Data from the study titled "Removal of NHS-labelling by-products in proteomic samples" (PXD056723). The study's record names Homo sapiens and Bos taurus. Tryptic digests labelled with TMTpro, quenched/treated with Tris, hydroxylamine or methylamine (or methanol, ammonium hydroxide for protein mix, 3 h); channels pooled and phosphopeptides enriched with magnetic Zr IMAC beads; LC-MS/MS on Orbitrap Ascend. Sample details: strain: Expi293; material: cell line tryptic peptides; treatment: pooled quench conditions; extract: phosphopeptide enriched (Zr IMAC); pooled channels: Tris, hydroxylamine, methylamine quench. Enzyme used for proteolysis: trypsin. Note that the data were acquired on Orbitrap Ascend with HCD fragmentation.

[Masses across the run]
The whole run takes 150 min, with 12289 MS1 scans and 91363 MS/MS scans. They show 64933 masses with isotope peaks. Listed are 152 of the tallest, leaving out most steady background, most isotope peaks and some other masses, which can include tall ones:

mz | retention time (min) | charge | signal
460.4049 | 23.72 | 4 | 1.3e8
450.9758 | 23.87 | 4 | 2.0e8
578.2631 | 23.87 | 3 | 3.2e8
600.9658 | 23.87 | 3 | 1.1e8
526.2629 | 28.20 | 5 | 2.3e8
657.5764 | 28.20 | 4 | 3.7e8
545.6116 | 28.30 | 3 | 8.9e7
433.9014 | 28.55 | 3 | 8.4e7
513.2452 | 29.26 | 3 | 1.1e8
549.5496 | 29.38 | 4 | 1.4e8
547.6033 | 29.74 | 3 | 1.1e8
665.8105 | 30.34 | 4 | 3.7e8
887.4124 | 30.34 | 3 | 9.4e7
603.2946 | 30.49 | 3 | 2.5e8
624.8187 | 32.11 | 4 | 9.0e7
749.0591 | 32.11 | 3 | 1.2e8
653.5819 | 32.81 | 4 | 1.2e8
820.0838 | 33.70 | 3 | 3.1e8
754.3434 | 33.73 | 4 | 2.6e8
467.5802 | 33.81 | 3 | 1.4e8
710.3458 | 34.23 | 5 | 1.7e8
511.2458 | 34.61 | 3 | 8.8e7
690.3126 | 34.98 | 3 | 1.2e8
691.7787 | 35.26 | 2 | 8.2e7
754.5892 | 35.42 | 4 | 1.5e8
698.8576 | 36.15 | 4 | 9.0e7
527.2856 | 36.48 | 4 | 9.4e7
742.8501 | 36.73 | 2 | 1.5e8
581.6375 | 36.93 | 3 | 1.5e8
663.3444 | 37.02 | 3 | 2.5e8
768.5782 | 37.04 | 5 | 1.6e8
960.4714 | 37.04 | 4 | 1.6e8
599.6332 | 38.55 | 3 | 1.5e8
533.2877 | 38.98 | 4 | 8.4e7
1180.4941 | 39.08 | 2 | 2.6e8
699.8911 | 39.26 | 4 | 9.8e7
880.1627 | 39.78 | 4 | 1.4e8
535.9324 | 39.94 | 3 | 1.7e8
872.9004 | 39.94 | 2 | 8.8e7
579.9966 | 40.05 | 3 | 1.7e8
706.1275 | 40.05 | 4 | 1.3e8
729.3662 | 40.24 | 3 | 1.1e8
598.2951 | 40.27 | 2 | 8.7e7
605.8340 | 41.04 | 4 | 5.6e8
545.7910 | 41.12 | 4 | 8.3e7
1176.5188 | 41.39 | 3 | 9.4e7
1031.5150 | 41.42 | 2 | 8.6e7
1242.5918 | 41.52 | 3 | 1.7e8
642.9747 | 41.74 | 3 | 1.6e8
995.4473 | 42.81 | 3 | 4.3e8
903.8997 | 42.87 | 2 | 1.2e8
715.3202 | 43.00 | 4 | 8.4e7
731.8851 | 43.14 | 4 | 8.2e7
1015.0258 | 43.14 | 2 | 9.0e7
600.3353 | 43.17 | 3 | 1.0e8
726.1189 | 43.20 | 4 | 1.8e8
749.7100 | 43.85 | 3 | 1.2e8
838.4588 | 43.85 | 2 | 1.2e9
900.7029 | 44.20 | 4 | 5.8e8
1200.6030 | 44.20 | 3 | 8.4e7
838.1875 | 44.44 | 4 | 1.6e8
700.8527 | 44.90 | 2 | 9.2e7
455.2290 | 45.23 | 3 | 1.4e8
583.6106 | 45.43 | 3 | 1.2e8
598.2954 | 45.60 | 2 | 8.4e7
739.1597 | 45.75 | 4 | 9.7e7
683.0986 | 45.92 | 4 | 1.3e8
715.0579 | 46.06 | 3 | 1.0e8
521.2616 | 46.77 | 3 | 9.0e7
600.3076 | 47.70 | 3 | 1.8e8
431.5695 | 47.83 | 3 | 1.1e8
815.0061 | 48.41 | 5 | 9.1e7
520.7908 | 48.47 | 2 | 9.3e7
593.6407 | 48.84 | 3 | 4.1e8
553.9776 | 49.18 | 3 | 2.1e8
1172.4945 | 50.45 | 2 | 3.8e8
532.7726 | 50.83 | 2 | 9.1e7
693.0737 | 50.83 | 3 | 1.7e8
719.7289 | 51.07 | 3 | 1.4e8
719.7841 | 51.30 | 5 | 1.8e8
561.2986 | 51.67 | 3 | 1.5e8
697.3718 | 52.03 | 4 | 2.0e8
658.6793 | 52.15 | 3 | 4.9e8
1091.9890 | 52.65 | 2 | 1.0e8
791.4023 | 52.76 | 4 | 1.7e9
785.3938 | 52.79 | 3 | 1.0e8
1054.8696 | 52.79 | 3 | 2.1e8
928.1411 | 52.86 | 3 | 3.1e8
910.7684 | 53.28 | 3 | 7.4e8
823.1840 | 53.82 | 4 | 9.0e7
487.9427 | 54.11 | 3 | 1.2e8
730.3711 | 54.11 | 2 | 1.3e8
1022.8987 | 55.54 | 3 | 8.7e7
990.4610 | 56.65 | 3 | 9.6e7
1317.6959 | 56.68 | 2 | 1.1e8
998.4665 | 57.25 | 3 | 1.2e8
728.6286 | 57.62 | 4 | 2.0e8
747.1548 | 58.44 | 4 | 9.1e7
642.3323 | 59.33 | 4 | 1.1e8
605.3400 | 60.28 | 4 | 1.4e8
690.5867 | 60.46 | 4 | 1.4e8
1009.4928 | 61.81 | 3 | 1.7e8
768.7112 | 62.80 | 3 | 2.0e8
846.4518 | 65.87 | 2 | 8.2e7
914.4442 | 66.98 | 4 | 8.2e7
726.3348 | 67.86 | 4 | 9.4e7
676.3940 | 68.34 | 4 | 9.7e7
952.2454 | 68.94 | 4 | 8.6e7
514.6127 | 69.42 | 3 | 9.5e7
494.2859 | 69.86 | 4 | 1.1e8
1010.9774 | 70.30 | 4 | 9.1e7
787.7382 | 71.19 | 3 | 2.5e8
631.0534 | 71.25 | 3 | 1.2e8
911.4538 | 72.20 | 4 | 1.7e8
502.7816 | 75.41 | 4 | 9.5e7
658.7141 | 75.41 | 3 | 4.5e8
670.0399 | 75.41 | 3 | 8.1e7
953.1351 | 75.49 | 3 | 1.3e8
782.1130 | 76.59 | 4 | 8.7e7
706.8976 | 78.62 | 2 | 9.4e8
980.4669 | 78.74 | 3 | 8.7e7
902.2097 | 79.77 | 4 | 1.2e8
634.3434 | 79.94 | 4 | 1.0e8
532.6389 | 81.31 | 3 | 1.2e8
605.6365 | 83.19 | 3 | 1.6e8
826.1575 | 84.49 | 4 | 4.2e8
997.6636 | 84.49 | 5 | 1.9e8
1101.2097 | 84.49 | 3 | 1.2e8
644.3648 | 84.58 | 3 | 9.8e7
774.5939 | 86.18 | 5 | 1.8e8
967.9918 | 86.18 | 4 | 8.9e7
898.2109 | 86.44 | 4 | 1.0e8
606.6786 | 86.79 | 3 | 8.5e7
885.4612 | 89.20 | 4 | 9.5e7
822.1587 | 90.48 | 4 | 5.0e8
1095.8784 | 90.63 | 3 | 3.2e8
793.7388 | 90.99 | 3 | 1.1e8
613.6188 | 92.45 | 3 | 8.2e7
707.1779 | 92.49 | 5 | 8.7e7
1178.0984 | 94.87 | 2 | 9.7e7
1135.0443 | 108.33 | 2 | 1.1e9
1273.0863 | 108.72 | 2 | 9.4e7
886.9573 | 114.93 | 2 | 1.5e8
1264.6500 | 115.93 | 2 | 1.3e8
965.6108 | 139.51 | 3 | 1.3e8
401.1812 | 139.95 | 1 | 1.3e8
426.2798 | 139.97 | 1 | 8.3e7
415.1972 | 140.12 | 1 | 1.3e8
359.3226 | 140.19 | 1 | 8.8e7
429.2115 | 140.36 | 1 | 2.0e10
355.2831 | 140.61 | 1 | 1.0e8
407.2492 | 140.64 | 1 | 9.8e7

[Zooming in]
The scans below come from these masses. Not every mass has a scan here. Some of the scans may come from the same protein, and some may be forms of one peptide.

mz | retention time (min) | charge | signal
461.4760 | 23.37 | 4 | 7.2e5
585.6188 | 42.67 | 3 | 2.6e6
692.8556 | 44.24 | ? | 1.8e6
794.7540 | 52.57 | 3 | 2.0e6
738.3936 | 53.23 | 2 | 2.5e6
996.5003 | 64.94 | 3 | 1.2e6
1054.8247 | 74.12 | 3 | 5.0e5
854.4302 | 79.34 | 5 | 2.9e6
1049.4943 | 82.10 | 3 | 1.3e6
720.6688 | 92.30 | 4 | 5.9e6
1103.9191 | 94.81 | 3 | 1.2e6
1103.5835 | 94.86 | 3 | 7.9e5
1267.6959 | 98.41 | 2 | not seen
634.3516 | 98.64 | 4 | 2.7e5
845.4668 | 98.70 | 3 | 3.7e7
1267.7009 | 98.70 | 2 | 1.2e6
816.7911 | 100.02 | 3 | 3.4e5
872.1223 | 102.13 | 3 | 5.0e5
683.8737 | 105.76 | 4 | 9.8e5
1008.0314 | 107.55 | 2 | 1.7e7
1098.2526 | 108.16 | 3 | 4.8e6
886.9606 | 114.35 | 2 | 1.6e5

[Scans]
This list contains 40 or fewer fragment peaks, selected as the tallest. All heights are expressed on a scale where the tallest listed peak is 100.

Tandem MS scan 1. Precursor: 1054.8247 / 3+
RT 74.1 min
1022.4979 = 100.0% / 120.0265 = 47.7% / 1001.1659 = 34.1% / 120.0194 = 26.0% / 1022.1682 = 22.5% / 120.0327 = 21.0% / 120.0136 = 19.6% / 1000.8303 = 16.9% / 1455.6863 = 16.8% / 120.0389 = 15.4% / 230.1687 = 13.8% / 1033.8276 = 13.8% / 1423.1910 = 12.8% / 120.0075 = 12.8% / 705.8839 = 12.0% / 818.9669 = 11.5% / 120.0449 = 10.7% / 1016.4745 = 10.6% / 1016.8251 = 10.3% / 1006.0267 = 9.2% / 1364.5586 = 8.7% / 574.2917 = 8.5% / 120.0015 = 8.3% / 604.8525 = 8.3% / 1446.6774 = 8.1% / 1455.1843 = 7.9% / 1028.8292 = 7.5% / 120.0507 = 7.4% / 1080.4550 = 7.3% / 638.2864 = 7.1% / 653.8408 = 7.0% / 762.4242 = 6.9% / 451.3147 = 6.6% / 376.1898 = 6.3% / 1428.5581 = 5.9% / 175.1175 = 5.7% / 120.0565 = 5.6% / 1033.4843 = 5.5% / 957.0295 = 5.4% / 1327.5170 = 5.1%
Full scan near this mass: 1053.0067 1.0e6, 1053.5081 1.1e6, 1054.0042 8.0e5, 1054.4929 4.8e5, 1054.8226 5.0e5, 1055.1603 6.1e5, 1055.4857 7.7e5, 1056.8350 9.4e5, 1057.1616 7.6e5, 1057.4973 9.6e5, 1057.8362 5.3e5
Labelled peaks:
175.1175 → y1
638.2864 → y6
1080.4550 → y10
1327.5170 → y12
1428.5581 → y13
653.8408 → b6 2+
574.2917 → y6-CH4SO
1364.5586 → y13-CH4SO
604.8525 → b6-H3PO4 2+
705.8839 → b8-H3PO4 2+
762.4242 → b9-H3PO4 2+
818.9669 → b10-H3PO4 2+
1033.4843 → b13-NH3 2+
1022.1682 → p-H3PO4 3+
Possible identities:
* (+304.21)-S(+79.97)LSK(+304.21)SDSDLLTC(+57.02)SPTEDATM(+15.99)GSR (40%)
* (+304.21)-SLS(+79.97)K(+304.21)SDSDLLTC(+57.02)SPTEDATM(+15.99)GSR (25%)
* (+304.21)-SLSK(+304.21)S(+79.97)DSDLLTC(+57.02)SPTEDATM(+15.99)GSR (25%)
The doubt is over which residue is modified.
Protein: Ankyrin repeat and SAM domain-containing protein 1A (ANKS1A, Q92625)

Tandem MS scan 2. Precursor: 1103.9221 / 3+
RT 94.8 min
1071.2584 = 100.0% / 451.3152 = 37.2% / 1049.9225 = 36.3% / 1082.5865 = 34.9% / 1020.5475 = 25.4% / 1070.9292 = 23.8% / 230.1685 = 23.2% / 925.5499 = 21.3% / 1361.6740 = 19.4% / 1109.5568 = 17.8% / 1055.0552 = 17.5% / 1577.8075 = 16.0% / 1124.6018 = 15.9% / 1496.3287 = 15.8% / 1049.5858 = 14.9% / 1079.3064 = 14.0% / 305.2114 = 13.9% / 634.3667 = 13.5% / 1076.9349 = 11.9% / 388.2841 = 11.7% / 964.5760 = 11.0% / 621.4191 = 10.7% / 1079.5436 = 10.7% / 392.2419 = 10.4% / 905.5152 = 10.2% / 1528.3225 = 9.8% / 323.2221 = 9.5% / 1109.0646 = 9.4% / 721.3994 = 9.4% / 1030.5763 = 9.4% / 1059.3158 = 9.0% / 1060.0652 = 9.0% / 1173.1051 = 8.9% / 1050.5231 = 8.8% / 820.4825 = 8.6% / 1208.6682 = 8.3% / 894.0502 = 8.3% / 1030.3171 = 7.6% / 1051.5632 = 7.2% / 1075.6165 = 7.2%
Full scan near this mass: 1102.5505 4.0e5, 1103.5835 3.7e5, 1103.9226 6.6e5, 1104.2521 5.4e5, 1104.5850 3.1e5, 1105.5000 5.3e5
Labelled peaks:
451.3152 → y1
621.4191 → y3
964.5760 → y6
820.4825 → y9 2+
925.5499 → y11 2+
392.2419 → b1
634.3667 → b3
721.3994 → b4
905.5152 → b6
1020.5475 → b7
1051.5632 → b15 2+
1109.0646 → b16 2+
1173.1051 → b17 2+
1075.6165 → y7-NH3
1361.6740 → b12-H3PO4
1060.0652 → b16-H3PO4 2+
1070.9292 → p-H3PO4 3+
305.2114 → intact tag
1071.2584 → p-H3PO4 3+ isotope
1109.5568 → b16 2+ isotope
Possible identities:
* (+304.21)-SLESLADGGSAS(+79.97)PIK(+304.21)DQPVM(+15.99)AVK(+304.21) at M+1 (80%)
* (+304.21)-SLESLADGGS(+79.97)ASPIK(+304.21)DQPVM(+15.99)AVK(+304.21) at M+1 (15%)
The doubt is over which residue is modified.
Protein: Fanconi anemia group E protein (FANCE, Q9HB96)

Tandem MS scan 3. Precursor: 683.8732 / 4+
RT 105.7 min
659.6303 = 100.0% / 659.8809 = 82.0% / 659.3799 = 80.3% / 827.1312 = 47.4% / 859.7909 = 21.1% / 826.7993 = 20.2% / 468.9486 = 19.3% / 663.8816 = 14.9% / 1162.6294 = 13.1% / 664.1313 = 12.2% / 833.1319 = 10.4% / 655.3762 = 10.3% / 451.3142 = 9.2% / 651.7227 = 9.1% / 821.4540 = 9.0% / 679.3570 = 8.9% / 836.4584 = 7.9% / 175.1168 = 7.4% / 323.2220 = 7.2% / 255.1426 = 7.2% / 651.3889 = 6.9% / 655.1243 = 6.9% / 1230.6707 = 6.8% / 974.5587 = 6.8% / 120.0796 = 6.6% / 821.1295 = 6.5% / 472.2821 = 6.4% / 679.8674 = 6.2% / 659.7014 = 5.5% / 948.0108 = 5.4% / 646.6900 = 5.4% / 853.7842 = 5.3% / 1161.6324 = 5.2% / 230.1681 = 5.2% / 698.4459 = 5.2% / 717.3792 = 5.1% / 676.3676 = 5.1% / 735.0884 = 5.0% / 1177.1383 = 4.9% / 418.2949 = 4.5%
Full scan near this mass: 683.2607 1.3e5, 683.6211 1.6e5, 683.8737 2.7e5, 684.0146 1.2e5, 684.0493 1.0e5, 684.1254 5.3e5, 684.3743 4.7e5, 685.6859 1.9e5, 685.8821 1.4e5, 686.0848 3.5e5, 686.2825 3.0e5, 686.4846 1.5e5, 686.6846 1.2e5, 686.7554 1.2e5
Labelled peaks:
175.1168 → y1
472.2821 → y4
698.4459 → y6
974.5587 → y8
1230.6707 → y11
676.3676 → b3
255.1426 → y2-NH3
659.3799 → p-H3PO4 4+
120.0796 → imm F
659.6303 → p-H3PO4 4+ isotope
659.8809 → p-H3PO4 4+ 2nd isotope
Possible identities:
* (+304.21)-ELEK(+304.21)RAS(+79.97)GQAFELILSPR (90%)
Protein: Stathmin (STMN1, P16949)

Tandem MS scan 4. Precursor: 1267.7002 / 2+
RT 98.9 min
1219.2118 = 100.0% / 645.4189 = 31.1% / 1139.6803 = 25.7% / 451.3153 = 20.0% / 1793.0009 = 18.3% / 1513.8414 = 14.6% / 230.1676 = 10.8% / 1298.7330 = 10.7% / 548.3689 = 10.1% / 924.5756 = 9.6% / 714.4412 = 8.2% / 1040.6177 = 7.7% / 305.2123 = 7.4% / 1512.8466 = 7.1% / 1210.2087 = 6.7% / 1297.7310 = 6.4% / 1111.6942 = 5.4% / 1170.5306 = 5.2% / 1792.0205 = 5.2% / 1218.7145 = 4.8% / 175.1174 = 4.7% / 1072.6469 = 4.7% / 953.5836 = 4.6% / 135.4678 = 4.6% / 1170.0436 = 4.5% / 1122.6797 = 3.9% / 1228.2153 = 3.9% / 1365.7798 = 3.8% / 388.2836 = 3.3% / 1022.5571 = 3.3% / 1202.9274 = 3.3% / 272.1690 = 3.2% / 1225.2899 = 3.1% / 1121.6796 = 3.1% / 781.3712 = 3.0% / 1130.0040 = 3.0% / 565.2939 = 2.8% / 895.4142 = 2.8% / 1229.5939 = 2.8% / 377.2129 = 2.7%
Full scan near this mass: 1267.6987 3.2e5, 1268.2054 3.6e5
Labelled peaks:
451.3153 → y1
548.3689 → y2
645.4189 → y3
1022.5571 → y6
953.5836 → b3
1040.6177 → b4
1139.6803 → b5
1365.7798 → b7
1512.8466 → b8
714.4412 → y4-H3PO4
924.5756 → y6-H3PO4
1297.7310 → y9-H3PO4
1121.6796 → b5-H2O
1792.0205 → b11-H3PO4
1111.6942 → a5
1218.7145 → p-H3PO4 2+
305.2123 → intact tag
1122.6797 → b5-H2O isotope
Possible identities:
* (+304.21)-SK(+304.21)ESVPEFPLS(+79.97)PPK(+304.21) (99%)
Protein: Stathmin (STMN1, P16949)

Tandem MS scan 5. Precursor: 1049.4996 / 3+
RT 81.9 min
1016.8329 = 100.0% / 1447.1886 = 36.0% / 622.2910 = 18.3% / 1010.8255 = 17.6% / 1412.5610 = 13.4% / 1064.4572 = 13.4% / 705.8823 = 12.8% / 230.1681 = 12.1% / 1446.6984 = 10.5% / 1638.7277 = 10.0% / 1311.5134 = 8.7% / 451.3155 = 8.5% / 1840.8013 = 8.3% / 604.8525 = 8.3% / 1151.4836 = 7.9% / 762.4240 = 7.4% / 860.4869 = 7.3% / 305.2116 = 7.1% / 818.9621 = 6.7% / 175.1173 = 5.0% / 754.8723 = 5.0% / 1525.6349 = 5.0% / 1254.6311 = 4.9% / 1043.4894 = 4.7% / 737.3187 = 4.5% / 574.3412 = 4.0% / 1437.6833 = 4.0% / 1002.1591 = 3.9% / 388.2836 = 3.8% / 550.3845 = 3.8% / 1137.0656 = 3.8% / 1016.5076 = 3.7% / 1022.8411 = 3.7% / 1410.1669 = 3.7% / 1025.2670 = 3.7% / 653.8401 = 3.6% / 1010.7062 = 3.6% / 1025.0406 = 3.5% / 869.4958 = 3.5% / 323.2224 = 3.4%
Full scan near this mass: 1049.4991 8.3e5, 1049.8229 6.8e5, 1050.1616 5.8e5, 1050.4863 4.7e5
Labelled peaks:
175.1173 → y1
622.2910 → y6
737.3187 → y7
1064.4572 → y10
1151.4836 → y11
1311.5134 → y12
1412.5610 → y13
1525.6349 → y14
1638.7277 → y15
1840.8013 → y17
653.8401 → b6 2+
754.8723 → b8 2+
574.3412 → b3-H3PO4
604.8525 → b6-H3PO4 2+
705.8823 → b8-H3PO4 2+
762.4240 → b9-H3PO4 2+
818.9621 → b10-H3PO4 2+
869.4958 → b11-H3PO4 2+
1437.6833 → b22-H3PO4 2+
1016.8329 → p-H3PO4 3+
1043.4894 → p-H2O 3+
305.2116 → intact tag
Possible identities:
* (+304.21)-S(+79.97)LSK(+304.21)SDSDLLTC(+57.02)SPTEDATMGSR (60%)
* (+304.21)-SLS(+79.97)K(+304.21)SDSDLLTC(+57.02)SPTEDATMGSR (30%)
* (+304.21)-SLSK(+304.21)S(+79.97)DSDLLTC(+57.02)SPTEDATMGSR (5%)
The doubt is over which residue is modified.
Protein: Ankyrin repeat and SAM domain-containing protein 1A (ANKS1A, Q92625)

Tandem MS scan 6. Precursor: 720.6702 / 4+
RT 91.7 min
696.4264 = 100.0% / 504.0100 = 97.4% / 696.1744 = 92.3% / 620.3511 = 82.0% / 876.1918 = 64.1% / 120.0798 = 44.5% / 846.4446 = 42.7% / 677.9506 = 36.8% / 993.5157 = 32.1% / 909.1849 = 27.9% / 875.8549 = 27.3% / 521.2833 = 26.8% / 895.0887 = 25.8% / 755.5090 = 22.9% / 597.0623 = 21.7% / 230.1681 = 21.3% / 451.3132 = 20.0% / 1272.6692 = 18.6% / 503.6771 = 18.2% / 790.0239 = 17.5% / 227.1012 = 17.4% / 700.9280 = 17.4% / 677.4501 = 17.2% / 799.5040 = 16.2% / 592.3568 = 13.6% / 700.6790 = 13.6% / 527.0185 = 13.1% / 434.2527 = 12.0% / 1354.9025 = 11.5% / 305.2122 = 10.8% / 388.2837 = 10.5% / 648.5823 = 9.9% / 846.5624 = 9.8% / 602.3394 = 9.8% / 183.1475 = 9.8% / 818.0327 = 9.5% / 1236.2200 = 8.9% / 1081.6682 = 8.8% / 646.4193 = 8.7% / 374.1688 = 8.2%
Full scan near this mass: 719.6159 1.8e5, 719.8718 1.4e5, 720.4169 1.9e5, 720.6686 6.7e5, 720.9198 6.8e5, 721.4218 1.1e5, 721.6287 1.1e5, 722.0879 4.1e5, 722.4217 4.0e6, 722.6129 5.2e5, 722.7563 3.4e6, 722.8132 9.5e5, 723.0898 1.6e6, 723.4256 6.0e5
Labelled peaks:
451.3132 → y1
755.5090 → y5 2+
504.0100 → y5 3+
434.2527 → b1
521.2833 → b2
620.3511 → b3
846.4446 → b5
993.5157 → b6
790.0239 → y6-H3PO4 2+
846.5624 → y7-H3PO4 2+
895.0887 → y8-H3PO4 2+
1081.6682 → y11-H3PO4 2+
602.3394 → b3-H2O
1272.6692 → b9-H3PO4
592.3568 → a3
696.1744 → p-H3PO4 4+
227.1012 → PE internal
374.1688 → PEF internal
120.0798 → imm F
305.2122 → intact tag
696.4264 → p-H3PO4 4+ isotope
Possible identities:
* (+304.21)-ESVPEFPLS(+79.97)PPK(+304.21)K(+304.21)K(+304.21) (99%)
Protein: Stathmin (STMN1, P16949)

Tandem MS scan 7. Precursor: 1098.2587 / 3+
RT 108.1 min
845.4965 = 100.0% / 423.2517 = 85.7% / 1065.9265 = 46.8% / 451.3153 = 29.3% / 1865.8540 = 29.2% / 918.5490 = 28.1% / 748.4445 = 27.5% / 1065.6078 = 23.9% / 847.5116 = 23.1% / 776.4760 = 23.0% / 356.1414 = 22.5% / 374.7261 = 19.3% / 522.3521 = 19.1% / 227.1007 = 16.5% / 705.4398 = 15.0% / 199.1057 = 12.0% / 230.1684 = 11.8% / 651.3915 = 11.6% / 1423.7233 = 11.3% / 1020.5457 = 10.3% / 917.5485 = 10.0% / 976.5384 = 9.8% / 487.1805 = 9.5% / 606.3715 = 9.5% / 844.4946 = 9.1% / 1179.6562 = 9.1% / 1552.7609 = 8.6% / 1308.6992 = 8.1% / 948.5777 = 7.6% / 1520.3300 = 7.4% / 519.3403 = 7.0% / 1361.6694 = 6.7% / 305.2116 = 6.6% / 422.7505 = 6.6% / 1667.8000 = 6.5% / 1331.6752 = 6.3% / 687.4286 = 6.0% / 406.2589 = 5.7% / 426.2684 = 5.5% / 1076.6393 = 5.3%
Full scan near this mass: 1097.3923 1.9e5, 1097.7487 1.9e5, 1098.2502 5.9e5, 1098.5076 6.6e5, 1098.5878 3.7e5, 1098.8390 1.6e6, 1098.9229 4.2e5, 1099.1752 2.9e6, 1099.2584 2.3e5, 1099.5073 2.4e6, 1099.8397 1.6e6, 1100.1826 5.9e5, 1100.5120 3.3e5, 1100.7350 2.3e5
Labelled peaks:
451.3153 → y1
426.2684 → y5 2+
948.5777 → y6
1076.6393 → y7
917.5485 → y11 2+
1020.5457 → b7
1361.6694 → b12-H3PO4
606.3715 → a3
305.2116 → intact tag
Possible identities:
* (+304.21)-SLESLADGGSAS(+79.97)PIK(+304.21)DQPVMAVK(+304.21) (60%)
* (+304.21)-SLESLADGGS(+79.97)ASPIK(+304.21)DQPVMAVK(+304.21) (20%)
The doubt is over which residue is modified.
Protein: Fanconi anemia group E protein (FANCE, Q9HB96), if the peptide is right

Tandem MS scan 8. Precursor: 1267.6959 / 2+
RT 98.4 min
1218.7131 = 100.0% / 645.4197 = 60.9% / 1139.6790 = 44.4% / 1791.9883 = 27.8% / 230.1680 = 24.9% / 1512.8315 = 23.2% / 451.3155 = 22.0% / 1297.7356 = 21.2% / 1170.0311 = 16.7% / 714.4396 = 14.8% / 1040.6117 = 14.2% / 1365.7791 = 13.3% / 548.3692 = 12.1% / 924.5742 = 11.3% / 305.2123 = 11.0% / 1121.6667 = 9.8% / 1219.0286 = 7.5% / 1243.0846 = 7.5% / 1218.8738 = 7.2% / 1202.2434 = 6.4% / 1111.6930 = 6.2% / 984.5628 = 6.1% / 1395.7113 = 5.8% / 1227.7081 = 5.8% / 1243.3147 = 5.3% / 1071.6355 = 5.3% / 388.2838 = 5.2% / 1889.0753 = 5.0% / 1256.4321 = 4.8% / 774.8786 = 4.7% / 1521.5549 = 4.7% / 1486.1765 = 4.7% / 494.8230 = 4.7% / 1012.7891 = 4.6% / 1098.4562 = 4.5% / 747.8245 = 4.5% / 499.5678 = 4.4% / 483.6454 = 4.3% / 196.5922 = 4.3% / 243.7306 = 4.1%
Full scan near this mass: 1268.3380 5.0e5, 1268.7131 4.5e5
Same precursor as scan 4 and at about the same time. The peaks in common include scan 4's b4, b5, b7, b8, y1, y2 and y3.
Labelled peaks:
451.3155 → y1
548.3692 → y2
645.4197 → y3
1395.7113 → y9
1040.6117 → b4
1139.6790 → b5
1365.7791 → b7
1512.8315 → b8
714.4396 → y4-H3PO4
924.5742 → y6-H3PO4
1071.6355 → y7-H3PO4
1297.7356 → y9-H3PO4
1121.6667 → b5-H2O
1791.9883 → b11-H3PO4
1111.6930 → a5
1218.7131 → p-H3PO4 2+
305.2123 → intact tag
Possible identities:
* (+304.21)-SK(+304.21)ESVPEFPLS(+79.97)PPK(+304.21) (99%)
Protein: Stathmin (STMN1, P16949)

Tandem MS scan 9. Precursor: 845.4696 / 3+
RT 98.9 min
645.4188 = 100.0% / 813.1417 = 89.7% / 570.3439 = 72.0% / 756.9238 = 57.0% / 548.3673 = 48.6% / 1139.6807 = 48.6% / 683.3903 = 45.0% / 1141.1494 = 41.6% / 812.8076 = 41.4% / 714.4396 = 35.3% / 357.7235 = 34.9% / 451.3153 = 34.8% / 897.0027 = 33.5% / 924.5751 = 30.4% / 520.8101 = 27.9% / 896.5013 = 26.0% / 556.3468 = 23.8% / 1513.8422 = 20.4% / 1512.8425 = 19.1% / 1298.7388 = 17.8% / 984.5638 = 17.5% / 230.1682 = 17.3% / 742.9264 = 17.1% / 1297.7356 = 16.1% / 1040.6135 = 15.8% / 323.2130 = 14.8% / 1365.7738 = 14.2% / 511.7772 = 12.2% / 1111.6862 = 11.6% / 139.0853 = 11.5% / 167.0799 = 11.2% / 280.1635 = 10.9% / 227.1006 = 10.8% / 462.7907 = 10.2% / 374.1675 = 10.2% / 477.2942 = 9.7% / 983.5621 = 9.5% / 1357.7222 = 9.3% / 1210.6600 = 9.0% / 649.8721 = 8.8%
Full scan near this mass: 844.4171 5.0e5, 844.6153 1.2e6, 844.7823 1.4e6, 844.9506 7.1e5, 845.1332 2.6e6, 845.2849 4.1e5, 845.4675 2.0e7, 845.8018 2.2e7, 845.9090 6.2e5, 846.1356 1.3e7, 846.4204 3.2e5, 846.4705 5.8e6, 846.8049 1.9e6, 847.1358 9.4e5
The same neutral mass as scan 4, at another charge and at about the same time. Recurring here: scan 4's b4, b5, b7, b8, y1, y2 and y3.
Labelled peaks:
451.3153 → y1
548.3673 → y2
645.4188 → y3
323.2130 → y3 2+
511.7772 → y6 2+
477.2942 → b3 2+
1040.6135 → b4
520.8101 → b4 2+
1139.6807 → b5
570.3439 → b5 2+
1365.7738 → b7
683.3903 → b7 2+
1512.8425 → b8
756.9238 → b8 2+
714.4396 → y4-H3PO4
357.7235 → y4-H3PO4 2+
924.5751 → y6-H3PO4
462.7907 → y6-H3PO4 2+
1297.7356 → y9-H3PO4
896.5013 → b11-H3PO4 2+
1111.6862 → a5
812.8076 → p-H3PO4 3+
227.1006 → PE internal
374.1675 → PEF internal
813.1417 → p-H3PO4 3+ isotope
897.0027 → b11-H3PO4 2+ isotope
1298.7388 → y9-H3PO4 isotope
1513.8422 → b8 isotope
Possible identities:
* (+304.21)-SK(+304.21)ESVPEFPLS(+79.97)PPK(+304.21) (99%)
Protein: Stathmin (STMN1, P16949)

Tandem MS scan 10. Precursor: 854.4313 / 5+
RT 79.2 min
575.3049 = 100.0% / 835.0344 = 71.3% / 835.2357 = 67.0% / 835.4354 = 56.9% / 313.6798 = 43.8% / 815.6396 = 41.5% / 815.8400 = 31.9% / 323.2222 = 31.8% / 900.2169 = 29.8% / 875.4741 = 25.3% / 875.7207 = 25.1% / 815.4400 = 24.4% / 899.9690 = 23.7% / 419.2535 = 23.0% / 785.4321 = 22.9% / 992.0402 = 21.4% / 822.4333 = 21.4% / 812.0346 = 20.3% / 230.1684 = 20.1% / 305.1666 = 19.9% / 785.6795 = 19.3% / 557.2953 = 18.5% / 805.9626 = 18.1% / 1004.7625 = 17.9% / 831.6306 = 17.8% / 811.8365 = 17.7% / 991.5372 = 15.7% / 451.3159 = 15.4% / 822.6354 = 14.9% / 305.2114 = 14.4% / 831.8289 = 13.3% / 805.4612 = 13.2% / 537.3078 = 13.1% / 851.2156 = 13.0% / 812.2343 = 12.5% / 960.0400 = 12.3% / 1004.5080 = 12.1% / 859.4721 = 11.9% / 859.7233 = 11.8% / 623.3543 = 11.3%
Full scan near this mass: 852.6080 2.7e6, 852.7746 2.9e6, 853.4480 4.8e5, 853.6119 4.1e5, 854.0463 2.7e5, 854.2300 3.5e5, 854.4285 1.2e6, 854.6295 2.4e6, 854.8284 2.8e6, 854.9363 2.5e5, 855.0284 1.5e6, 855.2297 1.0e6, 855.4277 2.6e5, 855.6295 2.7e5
Labelled peaks: -
Possible identities: not identified

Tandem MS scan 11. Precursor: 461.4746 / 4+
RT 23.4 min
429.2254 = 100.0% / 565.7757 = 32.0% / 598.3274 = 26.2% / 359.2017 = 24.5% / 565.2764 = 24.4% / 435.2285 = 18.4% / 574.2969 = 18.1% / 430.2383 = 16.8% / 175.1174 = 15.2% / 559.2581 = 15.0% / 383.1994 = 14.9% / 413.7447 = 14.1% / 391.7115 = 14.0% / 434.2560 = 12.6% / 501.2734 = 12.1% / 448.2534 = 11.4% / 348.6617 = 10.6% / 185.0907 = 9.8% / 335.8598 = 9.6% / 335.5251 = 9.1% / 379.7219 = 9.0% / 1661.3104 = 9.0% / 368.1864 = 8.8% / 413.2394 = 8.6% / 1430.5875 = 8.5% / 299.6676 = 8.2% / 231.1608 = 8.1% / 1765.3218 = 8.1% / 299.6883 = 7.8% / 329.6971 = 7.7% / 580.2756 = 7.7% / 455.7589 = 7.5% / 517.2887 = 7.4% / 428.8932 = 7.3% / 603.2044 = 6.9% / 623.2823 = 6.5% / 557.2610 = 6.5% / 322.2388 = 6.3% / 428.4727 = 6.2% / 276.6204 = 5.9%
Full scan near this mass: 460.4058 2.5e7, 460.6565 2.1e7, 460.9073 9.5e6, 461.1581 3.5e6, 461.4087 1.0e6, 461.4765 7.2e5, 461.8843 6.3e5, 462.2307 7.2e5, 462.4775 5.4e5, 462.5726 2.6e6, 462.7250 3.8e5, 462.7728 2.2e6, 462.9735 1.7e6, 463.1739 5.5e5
Labelled peaks:
175.1174 → y1
359.2017 → y3
430.2383 → y4
501.2734 → y5
598.3274 → y6
299.6676 → y6 2+
231.1608 → b1 2+
299.6883 → b2 2+
565.7757 → b6 2+
623.2823 → b7 2+
348.6617 → y7-NH3 2+
391.7115 → b4-H3PO4 2+
448.2534 → b5-H3PO4 2+
557.2610 → b6-NH3 2+
574.2969 → b7-H3PO4 2+
Possible identities:
* (+304.21)-RHDS(+79.97)LHDPAAPSR (99%)
Protein: Ankyrin repeat and SAM domain-containing protein 1A (ANKS1A, Q92625)

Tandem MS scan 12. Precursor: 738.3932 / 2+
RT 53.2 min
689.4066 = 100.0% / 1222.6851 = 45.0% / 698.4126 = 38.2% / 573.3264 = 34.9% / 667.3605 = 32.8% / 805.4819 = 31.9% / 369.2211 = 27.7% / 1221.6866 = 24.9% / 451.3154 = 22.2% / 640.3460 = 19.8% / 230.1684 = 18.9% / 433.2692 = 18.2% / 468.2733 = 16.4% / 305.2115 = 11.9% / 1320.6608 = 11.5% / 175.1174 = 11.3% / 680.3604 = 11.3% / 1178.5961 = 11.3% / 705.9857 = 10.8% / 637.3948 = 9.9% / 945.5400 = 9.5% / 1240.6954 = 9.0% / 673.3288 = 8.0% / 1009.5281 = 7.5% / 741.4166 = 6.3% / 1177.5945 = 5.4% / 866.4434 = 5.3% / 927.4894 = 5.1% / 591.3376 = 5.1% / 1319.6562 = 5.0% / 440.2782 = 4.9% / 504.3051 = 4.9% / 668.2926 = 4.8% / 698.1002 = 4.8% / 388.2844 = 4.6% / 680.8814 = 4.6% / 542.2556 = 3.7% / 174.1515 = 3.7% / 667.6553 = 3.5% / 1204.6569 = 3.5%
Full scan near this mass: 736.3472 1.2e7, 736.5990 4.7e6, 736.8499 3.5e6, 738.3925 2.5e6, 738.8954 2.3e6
Labelled peaks:
451.3154 → y1
637.3948 → y2
805.4819 → y4
433.2692 → b1
504.3051 → b2
945.5400 → y6-H3PO4
573.3264 → b3-H3PO4
741.4166 → b5-H3PO4
927.4894 → b6-H3PO4
689.4066 → p-H3PO4 2+
305.2115 → intact tag
Possible identities:
* (+304.21)-QAS(+79.97)PAWK(+304.21) (99%)
Protein: Male-enhanced antigen 1 (MEA1, Q16626)

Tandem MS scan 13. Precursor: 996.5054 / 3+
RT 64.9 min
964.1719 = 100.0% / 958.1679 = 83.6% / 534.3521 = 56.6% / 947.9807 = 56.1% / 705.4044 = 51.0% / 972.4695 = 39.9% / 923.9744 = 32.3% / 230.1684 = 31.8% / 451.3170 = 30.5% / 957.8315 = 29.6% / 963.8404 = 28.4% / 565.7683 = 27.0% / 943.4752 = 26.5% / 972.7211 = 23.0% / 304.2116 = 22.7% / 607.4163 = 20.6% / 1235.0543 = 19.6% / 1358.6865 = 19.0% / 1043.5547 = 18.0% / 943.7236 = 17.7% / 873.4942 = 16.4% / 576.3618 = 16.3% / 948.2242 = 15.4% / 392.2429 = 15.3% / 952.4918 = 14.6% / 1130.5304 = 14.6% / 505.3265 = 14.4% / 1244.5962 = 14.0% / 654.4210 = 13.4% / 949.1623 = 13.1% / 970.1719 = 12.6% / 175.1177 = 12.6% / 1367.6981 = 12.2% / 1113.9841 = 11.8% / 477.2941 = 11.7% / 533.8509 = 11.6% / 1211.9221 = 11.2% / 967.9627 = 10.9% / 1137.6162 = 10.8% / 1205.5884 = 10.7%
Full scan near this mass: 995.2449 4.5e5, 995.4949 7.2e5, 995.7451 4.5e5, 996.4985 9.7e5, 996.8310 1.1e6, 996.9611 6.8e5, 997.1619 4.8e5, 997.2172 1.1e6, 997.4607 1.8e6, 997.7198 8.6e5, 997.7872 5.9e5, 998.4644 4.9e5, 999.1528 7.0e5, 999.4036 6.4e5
Labelled peaks:
175.1177 → y1
607.4163 → y2
304.2116 → y2 2+
1137.6162 → y8
923.9744 → y16 2+
392.2429 → b1
505.3265 → b2
576.3618 → b3
705.4044 → b4
873.4942 → b6
1043.5547 → b8-H3PO4
963.8404 → p-H3PO4 3+
Possible identities:
* (+304.21)-SLAEPATS(+79.97)PGGNAEALATEGGDK(+304.21)R (80%)
* (+304.21)-SLAEPAT(+79.97)SPGGNAEALATEGGDK(+304.21)R (5%)
The doubt is over which residue is modified.
Protein: Zinc finger and BTB domain-containing protein 17 (ZBTB17, Q13105)

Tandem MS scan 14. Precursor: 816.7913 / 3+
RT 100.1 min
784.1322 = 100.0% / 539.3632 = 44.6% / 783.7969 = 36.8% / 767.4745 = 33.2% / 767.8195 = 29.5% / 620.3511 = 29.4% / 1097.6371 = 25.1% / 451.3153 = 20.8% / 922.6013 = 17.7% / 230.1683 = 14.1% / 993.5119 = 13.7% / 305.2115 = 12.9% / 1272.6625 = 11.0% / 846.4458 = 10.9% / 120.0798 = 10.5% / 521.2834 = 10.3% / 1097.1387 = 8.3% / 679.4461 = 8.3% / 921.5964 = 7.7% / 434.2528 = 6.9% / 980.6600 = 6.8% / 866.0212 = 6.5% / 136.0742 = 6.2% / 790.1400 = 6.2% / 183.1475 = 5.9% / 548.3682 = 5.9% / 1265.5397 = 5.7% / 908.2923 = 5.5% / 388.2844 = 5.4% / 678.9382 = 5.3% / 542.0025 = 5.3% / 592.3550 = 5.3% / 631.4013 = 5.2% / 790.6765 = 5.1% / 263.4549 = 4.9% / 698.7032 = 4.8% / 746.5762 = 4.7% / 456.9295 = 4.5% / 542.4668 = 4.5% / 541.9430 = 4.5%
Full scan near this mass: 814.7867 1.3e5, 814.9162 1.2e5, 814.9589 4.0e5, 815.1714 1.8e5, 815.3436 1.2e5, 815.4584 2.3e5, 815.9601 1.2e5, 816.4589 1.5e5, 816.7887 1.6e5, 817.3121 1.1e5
Labelled peaks:
451.3153 → y1
980.6600 → y3
539.3632 → y4 2+
434.2528 → b1
521.2834 → b2
620.3511 → b3
846.4458 → b5
993.5119 → b6
678.9382 → y7-H3PO4 2+
1272.6625 → b9-H3PO4
592.3550 → a3
783.7969 → p-H3PO4 3+
120.0798 → imm F
305.2115 → intact tag
679.4461 → y7-H3PO4 2+ isotope
784.1322 → p-H3PO4 3+ isotope
Possible identities:
* (+304.21)-ESVPEFPLS(+79.97)PPK(+304.21)K(+304.21) at M+1 (99%)
Protein: Stathmin (STMN1, P16949)

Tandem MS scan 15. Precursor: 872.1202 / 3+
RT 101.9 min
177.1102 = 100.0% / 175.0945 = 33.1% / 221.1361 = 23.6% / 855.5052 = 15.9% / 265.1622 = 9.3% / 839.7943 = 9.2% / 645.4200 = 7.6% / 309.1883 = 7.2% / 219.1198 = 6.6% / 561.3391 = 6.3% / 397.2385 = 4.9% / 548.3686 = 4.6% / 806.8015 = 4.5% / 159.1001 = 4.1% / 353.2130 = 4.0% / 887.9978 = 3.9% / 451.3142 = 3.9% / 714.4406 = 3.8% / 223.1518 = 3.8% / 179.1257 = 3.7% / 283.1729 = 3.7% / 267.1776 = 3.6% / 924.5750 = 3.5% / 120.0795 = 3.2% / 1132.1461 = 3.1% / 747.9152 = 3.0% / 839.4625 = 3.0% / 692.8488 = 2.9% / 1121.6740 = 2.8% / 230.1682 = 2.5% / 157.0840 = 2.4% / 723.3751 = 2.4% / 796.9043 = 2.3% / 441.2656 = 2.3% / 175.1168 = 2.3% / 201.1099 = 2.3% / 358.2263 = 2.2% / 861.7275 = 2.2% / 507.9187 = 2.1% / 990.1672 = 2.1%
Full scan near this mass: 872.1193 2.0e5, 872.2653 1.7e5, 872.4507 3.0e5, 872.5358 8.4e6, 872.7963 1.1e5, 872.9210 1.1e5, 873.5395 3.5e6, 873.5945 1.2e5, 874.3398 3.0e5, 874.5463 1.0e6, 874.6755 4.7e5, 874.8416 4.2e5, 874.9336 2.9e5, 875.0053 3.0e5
Relative to scan 9, this peptide measures about 79.95 Da heavier. Shared peaks include that scan's y1, y2 and y3. Moved by the same mass, divided by the ion's charge: that scan's b7 2+ to 723.3751, b8 2+ to 796.9043.
Labelled peaks:
451.3142 → y1
548.3686 → y2
645.4200 → y3
723.3751 → b7 2+
796.9043 → b8 2+
714.4406 → y4-H3PO4
924.5750 → y6-H3PO4
1121.6740 → b5-H3PO4
561.3391 → b5-H3PO4 2+
747.9152 → b8-H3PO4 2+
839.4625 → p-H3PO4 3+
120.0795 → imm F
Possible identities:
* (+304.21)-SK(+304.21)ES(+79.97)VPEFPLS(+79.97)PPK(+304.21) (65%)
* (+304.21)-S(+79.97)K(+304.21)ESVPEFPLS(+79.97)PPK(+304.21) (25%)
The doubt is over which residue is modified.
Protein: Stathmin (STMN1, P16949)

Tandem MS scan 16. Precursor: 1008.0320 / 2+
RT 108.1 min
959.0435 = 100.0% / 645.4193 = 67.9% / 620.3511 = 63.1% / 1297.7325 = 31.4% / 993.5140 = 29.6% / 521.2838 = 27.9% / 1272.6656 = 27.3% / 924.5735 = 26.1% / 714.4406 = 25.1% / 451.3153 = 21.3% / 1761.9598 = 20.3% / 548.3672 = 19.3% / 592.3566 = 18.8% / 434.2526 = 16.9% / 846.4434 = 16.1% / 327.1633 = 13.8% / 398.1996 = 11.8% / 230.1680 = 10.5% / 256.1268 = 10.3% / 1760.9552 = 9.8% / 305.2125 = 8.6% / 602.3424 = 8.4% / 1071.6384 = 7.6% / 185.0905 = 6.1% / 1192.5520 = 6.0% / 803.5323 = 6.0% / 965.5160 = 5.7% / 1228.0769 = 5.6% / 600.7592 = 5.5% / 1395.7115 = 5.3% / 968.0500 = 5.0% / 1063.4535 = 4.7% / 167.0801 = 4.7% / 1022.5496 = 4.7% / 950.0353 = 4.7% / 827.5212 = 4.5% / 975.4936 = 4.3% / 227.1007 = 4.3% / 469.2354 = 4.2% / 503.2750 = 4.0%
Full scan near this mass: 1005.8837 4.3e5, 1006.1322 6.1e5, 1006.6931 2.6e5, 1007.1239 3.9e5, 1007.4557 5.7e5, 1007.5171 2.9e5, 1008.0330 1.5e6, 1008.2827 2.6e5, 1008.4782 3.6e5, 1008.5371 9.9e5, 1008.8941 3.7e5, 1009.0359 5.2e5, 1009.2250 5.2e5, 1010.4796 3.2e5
Relative to scan 8, this peptide measures about 519.33 Da lighter. The peaks in common include scan 8's y1, y2, y3 and y9. Moved by the same mass: scan 8's b4 to 521.2838 (b2 here), b5 to 620.3511 (b3 here), b7 to 846.4434 (b5 here), b8 to 993.5140 (b6 here).
Labelled peaks:
451.3153 → y1
548.3672 → y2
645.4193 → y3
1022.5496 → y6
1395.7115 → y9
434.2526 → b1
521.2838 → b2
620.3511 → b3
846.4434 → b5
993.5140 → b6
714.4406 → y4-H3PO4
827.5212 → y5-H3PO4
924.5735 → y6-H3PO4
1071.6384 → y7-H3PO4
1297.7325 → y9-H3PO4
503.2750 → b2-H2O
602.3424 → b3-H2O
975.4936 → b6-H2O
1272.6656 → b9-H3PO4
592.3566 → a3
965.5160 → a6
959.0435 → p-H3PO4 2+
227.1007 → PE internal
305.2125 → intact tag
Possible identities:
* (+304.21)-ESVPEFPLS(+79.97)PPK(+304.21) (99%)
Protein: Stathmin (STMN1, P16949)

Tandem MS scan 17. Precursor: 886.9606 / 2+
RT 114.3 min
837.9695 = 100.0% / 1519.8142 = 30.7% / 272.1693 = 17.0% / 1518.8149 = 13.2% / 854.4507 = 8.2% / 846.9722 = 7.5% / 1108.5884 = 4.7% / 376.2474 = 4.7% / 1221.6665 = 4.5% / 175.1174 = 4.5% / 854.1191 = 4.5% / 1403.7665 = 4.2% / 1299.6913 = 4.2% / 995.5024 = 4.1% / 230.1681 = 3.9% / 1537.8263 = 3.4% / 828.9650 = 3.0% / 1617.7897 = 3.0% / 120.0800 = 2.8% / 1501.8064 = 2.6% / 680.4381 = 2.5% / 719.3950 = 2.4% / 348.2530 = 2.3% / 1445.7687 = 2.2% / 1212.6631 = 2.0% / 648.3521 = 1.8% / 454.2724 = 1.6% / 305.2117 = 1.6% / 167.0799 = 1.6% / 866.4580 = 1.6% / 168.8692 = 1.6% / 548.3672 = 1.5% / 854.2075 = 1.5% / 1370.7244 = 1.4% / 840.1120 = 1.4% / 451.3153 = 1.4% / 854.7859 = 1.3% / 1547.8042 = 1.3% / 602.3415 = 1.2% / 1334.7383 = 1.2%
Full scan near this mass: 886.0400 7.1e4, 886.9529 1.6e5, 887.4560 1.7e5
Labelled peaks:
175.1174 → y1
272.1693 → y2
376.2474 → b1
648.3521 → b4
719.3950 → b5
866.4580 → b6
995.5024 → b7
1108.5884 → b8
1221.6665 → b9
1334.7383 → b10
454.2724 → y4-H3PO4
680.4381 → y6-H3PO4
1212.6631 → y11-H3PO4
1299.6913 → y12-H3PO4
1403.7665 → b11-H3PO4
348.2530 → a1
837.9695 → p-H3PO4 2+
120.0800 → imm F
305.2117 → intact tag
Possible identities:
* (+304.21)-ASGQAFELILS(+79.97)PR (99%)
Protein: Stathmin (STMN1, P16949)

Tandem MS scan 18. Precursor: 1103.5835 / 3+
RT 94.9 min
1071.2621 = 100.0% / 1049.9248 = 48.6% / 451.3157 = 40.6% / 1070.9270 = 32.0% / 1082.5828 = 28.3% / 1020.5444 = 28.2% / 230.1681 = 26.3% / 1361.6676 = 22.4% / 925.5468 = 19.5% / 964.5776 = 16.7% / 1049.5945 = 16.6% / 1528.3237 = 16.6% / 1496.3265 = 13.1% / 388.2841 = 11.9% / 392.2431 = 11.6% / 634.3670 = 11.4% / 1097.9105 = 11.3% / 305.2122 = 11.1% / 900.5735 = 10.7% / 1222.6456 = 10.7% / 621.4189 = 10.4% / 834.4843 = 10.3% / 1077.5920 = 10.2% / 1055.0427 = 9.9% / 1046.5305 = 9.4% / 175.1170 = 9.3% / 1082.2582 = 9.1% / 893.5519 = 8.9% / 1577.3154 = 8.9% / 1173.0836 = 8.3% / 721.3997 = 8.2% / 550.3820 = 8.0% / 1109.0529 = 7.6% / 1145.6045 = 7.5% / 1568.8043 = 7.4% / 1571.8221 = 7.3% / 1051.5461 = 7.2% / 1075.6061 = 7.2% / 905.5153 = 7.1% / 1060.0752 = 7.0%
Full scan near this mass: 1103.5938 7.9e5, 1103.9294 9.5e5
Labelled peaks:
451.3157 → y1
550.3820 → y2
621.4189 → y3
964.5776 → y6
925.5468 → y11 2+
392.2431 → b1
634.3670 → b3
721.3997 → b4
834.4843 → b5
905.5153 → b6
1020.5444 → b7
1051.5461 → b15 2+
1109.0529 → b16 2+
1173.0836 → b17 2+
900.5735 → y6-CH4SO
1075.6061 → y7-NH3
893.5519 → y11-CH4SO 2+
1361.6676 → b12-H3PO4
1571.8221 → b14-H3PO4
1060.0752 → b16-H3PO4 2+
1070.9270 → p-H3PO4 3+
1097.9105 → p-NH3 3+
305.2122 → intact tag
1071.2621 → p-H3PO4 3+ isotope
Possible identities:
* (+304.21)-SLESLADGGSAS(+79.97)PIK(+304.21)DQPVM(+15.99)AVK(+304.21) (80%)
* (+304.21)-SLESLADGGS(+79.97)ASPIK(+304.21)DQPVM(+15.99)AVK(+304.21) (20%)
The doubt is over which residue is modified.
Protein: Fanconi anemia group E protein (FANCE, Q9HB96)

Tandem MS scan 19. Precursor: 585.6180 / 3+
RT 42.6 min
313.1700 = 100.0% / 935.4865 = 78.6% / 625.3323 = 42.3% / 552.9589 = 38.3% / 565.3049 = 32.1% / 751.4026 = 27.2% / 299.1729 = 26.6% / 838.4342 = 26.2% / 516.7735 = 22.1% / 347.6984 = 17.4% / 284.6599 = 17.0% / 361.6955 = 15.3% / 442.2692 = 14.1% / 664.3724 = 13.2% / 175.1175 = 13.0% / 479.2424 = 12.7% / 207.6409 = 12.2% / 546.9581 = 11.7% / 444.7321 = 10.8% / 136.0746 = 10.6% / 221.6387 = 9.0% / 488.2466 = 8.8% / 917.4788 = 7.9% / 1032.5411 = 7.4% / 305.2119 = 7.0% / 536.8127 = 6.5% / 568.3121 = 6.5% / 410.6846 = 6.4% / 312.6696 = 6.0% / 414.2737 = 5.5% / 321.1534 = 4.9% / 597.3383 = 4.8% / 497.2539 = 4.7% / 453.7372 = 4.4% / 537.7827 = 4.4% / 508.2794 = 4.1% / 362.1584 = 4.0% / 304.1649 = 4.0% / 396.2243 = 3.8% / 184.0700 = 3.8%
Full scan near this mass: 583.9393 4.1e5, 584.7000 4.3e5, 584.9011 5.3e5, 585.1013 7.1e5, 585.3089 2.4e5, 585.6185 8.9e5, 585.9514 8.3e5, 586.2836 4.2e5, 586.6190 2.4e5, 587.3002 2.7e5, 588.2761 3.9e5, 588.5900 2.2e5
Labelled peaks:
1032.5411 → y6
516.7735 → y6 2+
442.2692 → b1
221.6387 → b1 2+
362.1584 → b4 2+
625.3323 → b4-H3PO4
313.1700 → b4-H3PO4 2+
414.2737 → a1
552.9589 → p-H3PO4 3+
136.0746 → imm Y
305.2119 → intact tag
Possible identities:
* (+304.21)-HGGS(+79.97)Y(+79.97)VAAPK(+304.21) (60%)
Protein: Protein OSCP1 (OSCP1, Q29S00, Bos taurus), if the peptide is right

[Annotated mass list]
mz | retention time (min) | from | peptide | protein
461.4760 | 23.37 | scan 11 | (+304.21)-RHDS(+79.97)LHDPAAPSR | ANKS1A
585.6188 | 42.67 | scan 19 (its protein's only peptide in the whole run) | (+304.21)-HGGS(+79.97)Y(+79.97)VAAPK(+304.21) (uncertain) | OSCP1, if the peptide is right (rests on one peptide)
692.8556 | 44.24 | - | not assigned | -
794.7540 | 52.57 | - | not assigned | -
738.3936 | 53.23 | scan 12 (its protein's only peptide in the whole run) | (+304.21)-QAS(+79.97)PAWK(+304.21) | MEA1 (rests on one peptide)
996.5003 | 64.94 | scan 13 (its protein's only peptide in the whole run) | (+304.21)-SLAEPATS(+79.97)PGGNAEALATEGGDK(+304.21)R (site uncertain) | ZBTB17 (rests on one peptide)
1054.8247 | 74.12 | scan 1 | (+304.21)-S(+79.97)LSK(+304.21)SDSDLLTC(+57.02)SPTEDATM(+15.99)GSR (site uncertain) | ANKS1A
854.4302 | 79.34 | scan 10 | not assigned | -
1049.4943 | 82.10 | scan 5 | (+304.21)-S(+79.97)LSK(+304.21)SDSDLLTC(+57.02)SPTEDATMGSR (site uncertain) | ANKS1A
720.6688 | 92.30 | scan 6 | (+304.21)-ESVPEFPLS(+79.97)PPK(+304.21)K(+304.21)K(+304.21) | STMN1
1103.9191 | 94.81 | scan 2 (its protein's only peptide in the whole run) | (+304.21)-SLESLADGGSAS(+79.97)PIK(+304.21)DQPVM(+15.99)AVK(+304.21) at M+1 (site uncertain) | FANCE (rests on one peptide)
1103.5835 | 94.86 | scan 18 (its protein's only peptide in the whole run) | (+304.21)-SLESLADGGSAS(+79.97)PIK(+304.21)DQPVM(+15.99)AVK(+304.21) (site uncertain) | FANCE (rests on one peptide)
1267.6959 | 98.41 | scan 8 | (+304.21)-SK(+304.21)ESVPEFPLS(+79.97)PPK(+304.21) | STMN1
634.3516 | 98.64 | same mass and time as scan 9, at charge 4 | (+304.21)-SK(+304.21)ESVPEFPLS(+79.97)PPK(+304.21) | STMN1
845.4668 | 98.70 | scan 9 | (+304.21)-SK(+304.21)ESVPEFPLS(+79.97)PPK(+304.21) | STMN1
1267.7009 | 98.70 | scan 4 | (+304.21)-SK(+304.21)ESVPEFPLS(+79.97)PPK(+304.21) | STMN1
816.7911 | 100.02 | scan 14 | (+304.21)-ESVPEFPLS(+79.97)PPK(+304.21)K(+304.21) at M+1 | STMN1
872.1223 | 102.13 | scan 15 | (+304.21)-SK(+304.21)ES(+79.97)VPEFPLS(+79.97)PPK(+304.21) (site uncertain) | STMN1
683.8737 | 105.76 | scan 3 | (+304.21)-ELEK(+304.21)RAS(+79.97)GQAFELILSPR | STMN1
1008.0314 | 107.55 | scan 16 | (+304.21)-ESVPEFPLS(+79.97)PPK(+304.21) | STMN1
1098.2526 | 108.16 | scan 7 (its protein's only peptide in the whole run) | (+304.21)-SLESLADGGSAS(+79.97)PIK(+304.21)DQPVMAVK(+304.21) (uncertain) | FANCE, if the peptide is right (rests on one peptide)
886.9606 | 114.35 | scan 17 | (+304.21)-ASGQAFELILS(+79.97)PR | STMN1

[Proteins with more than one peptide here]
- Scans 1, 5 and 11: 2 peptides of Ankyrin repeat and SAM domain-containing protein 1A (ANKS1A, Q92625). These scans cover residues 622-644 and 884-896 of its 1134 residues.
- Scans 3, 4, 6, 8, 9, 14, 15, 16 and 17: 6 peptides of Stathmin (STMN1, P16949). These scans cover residues 10-43 of its 149 residues.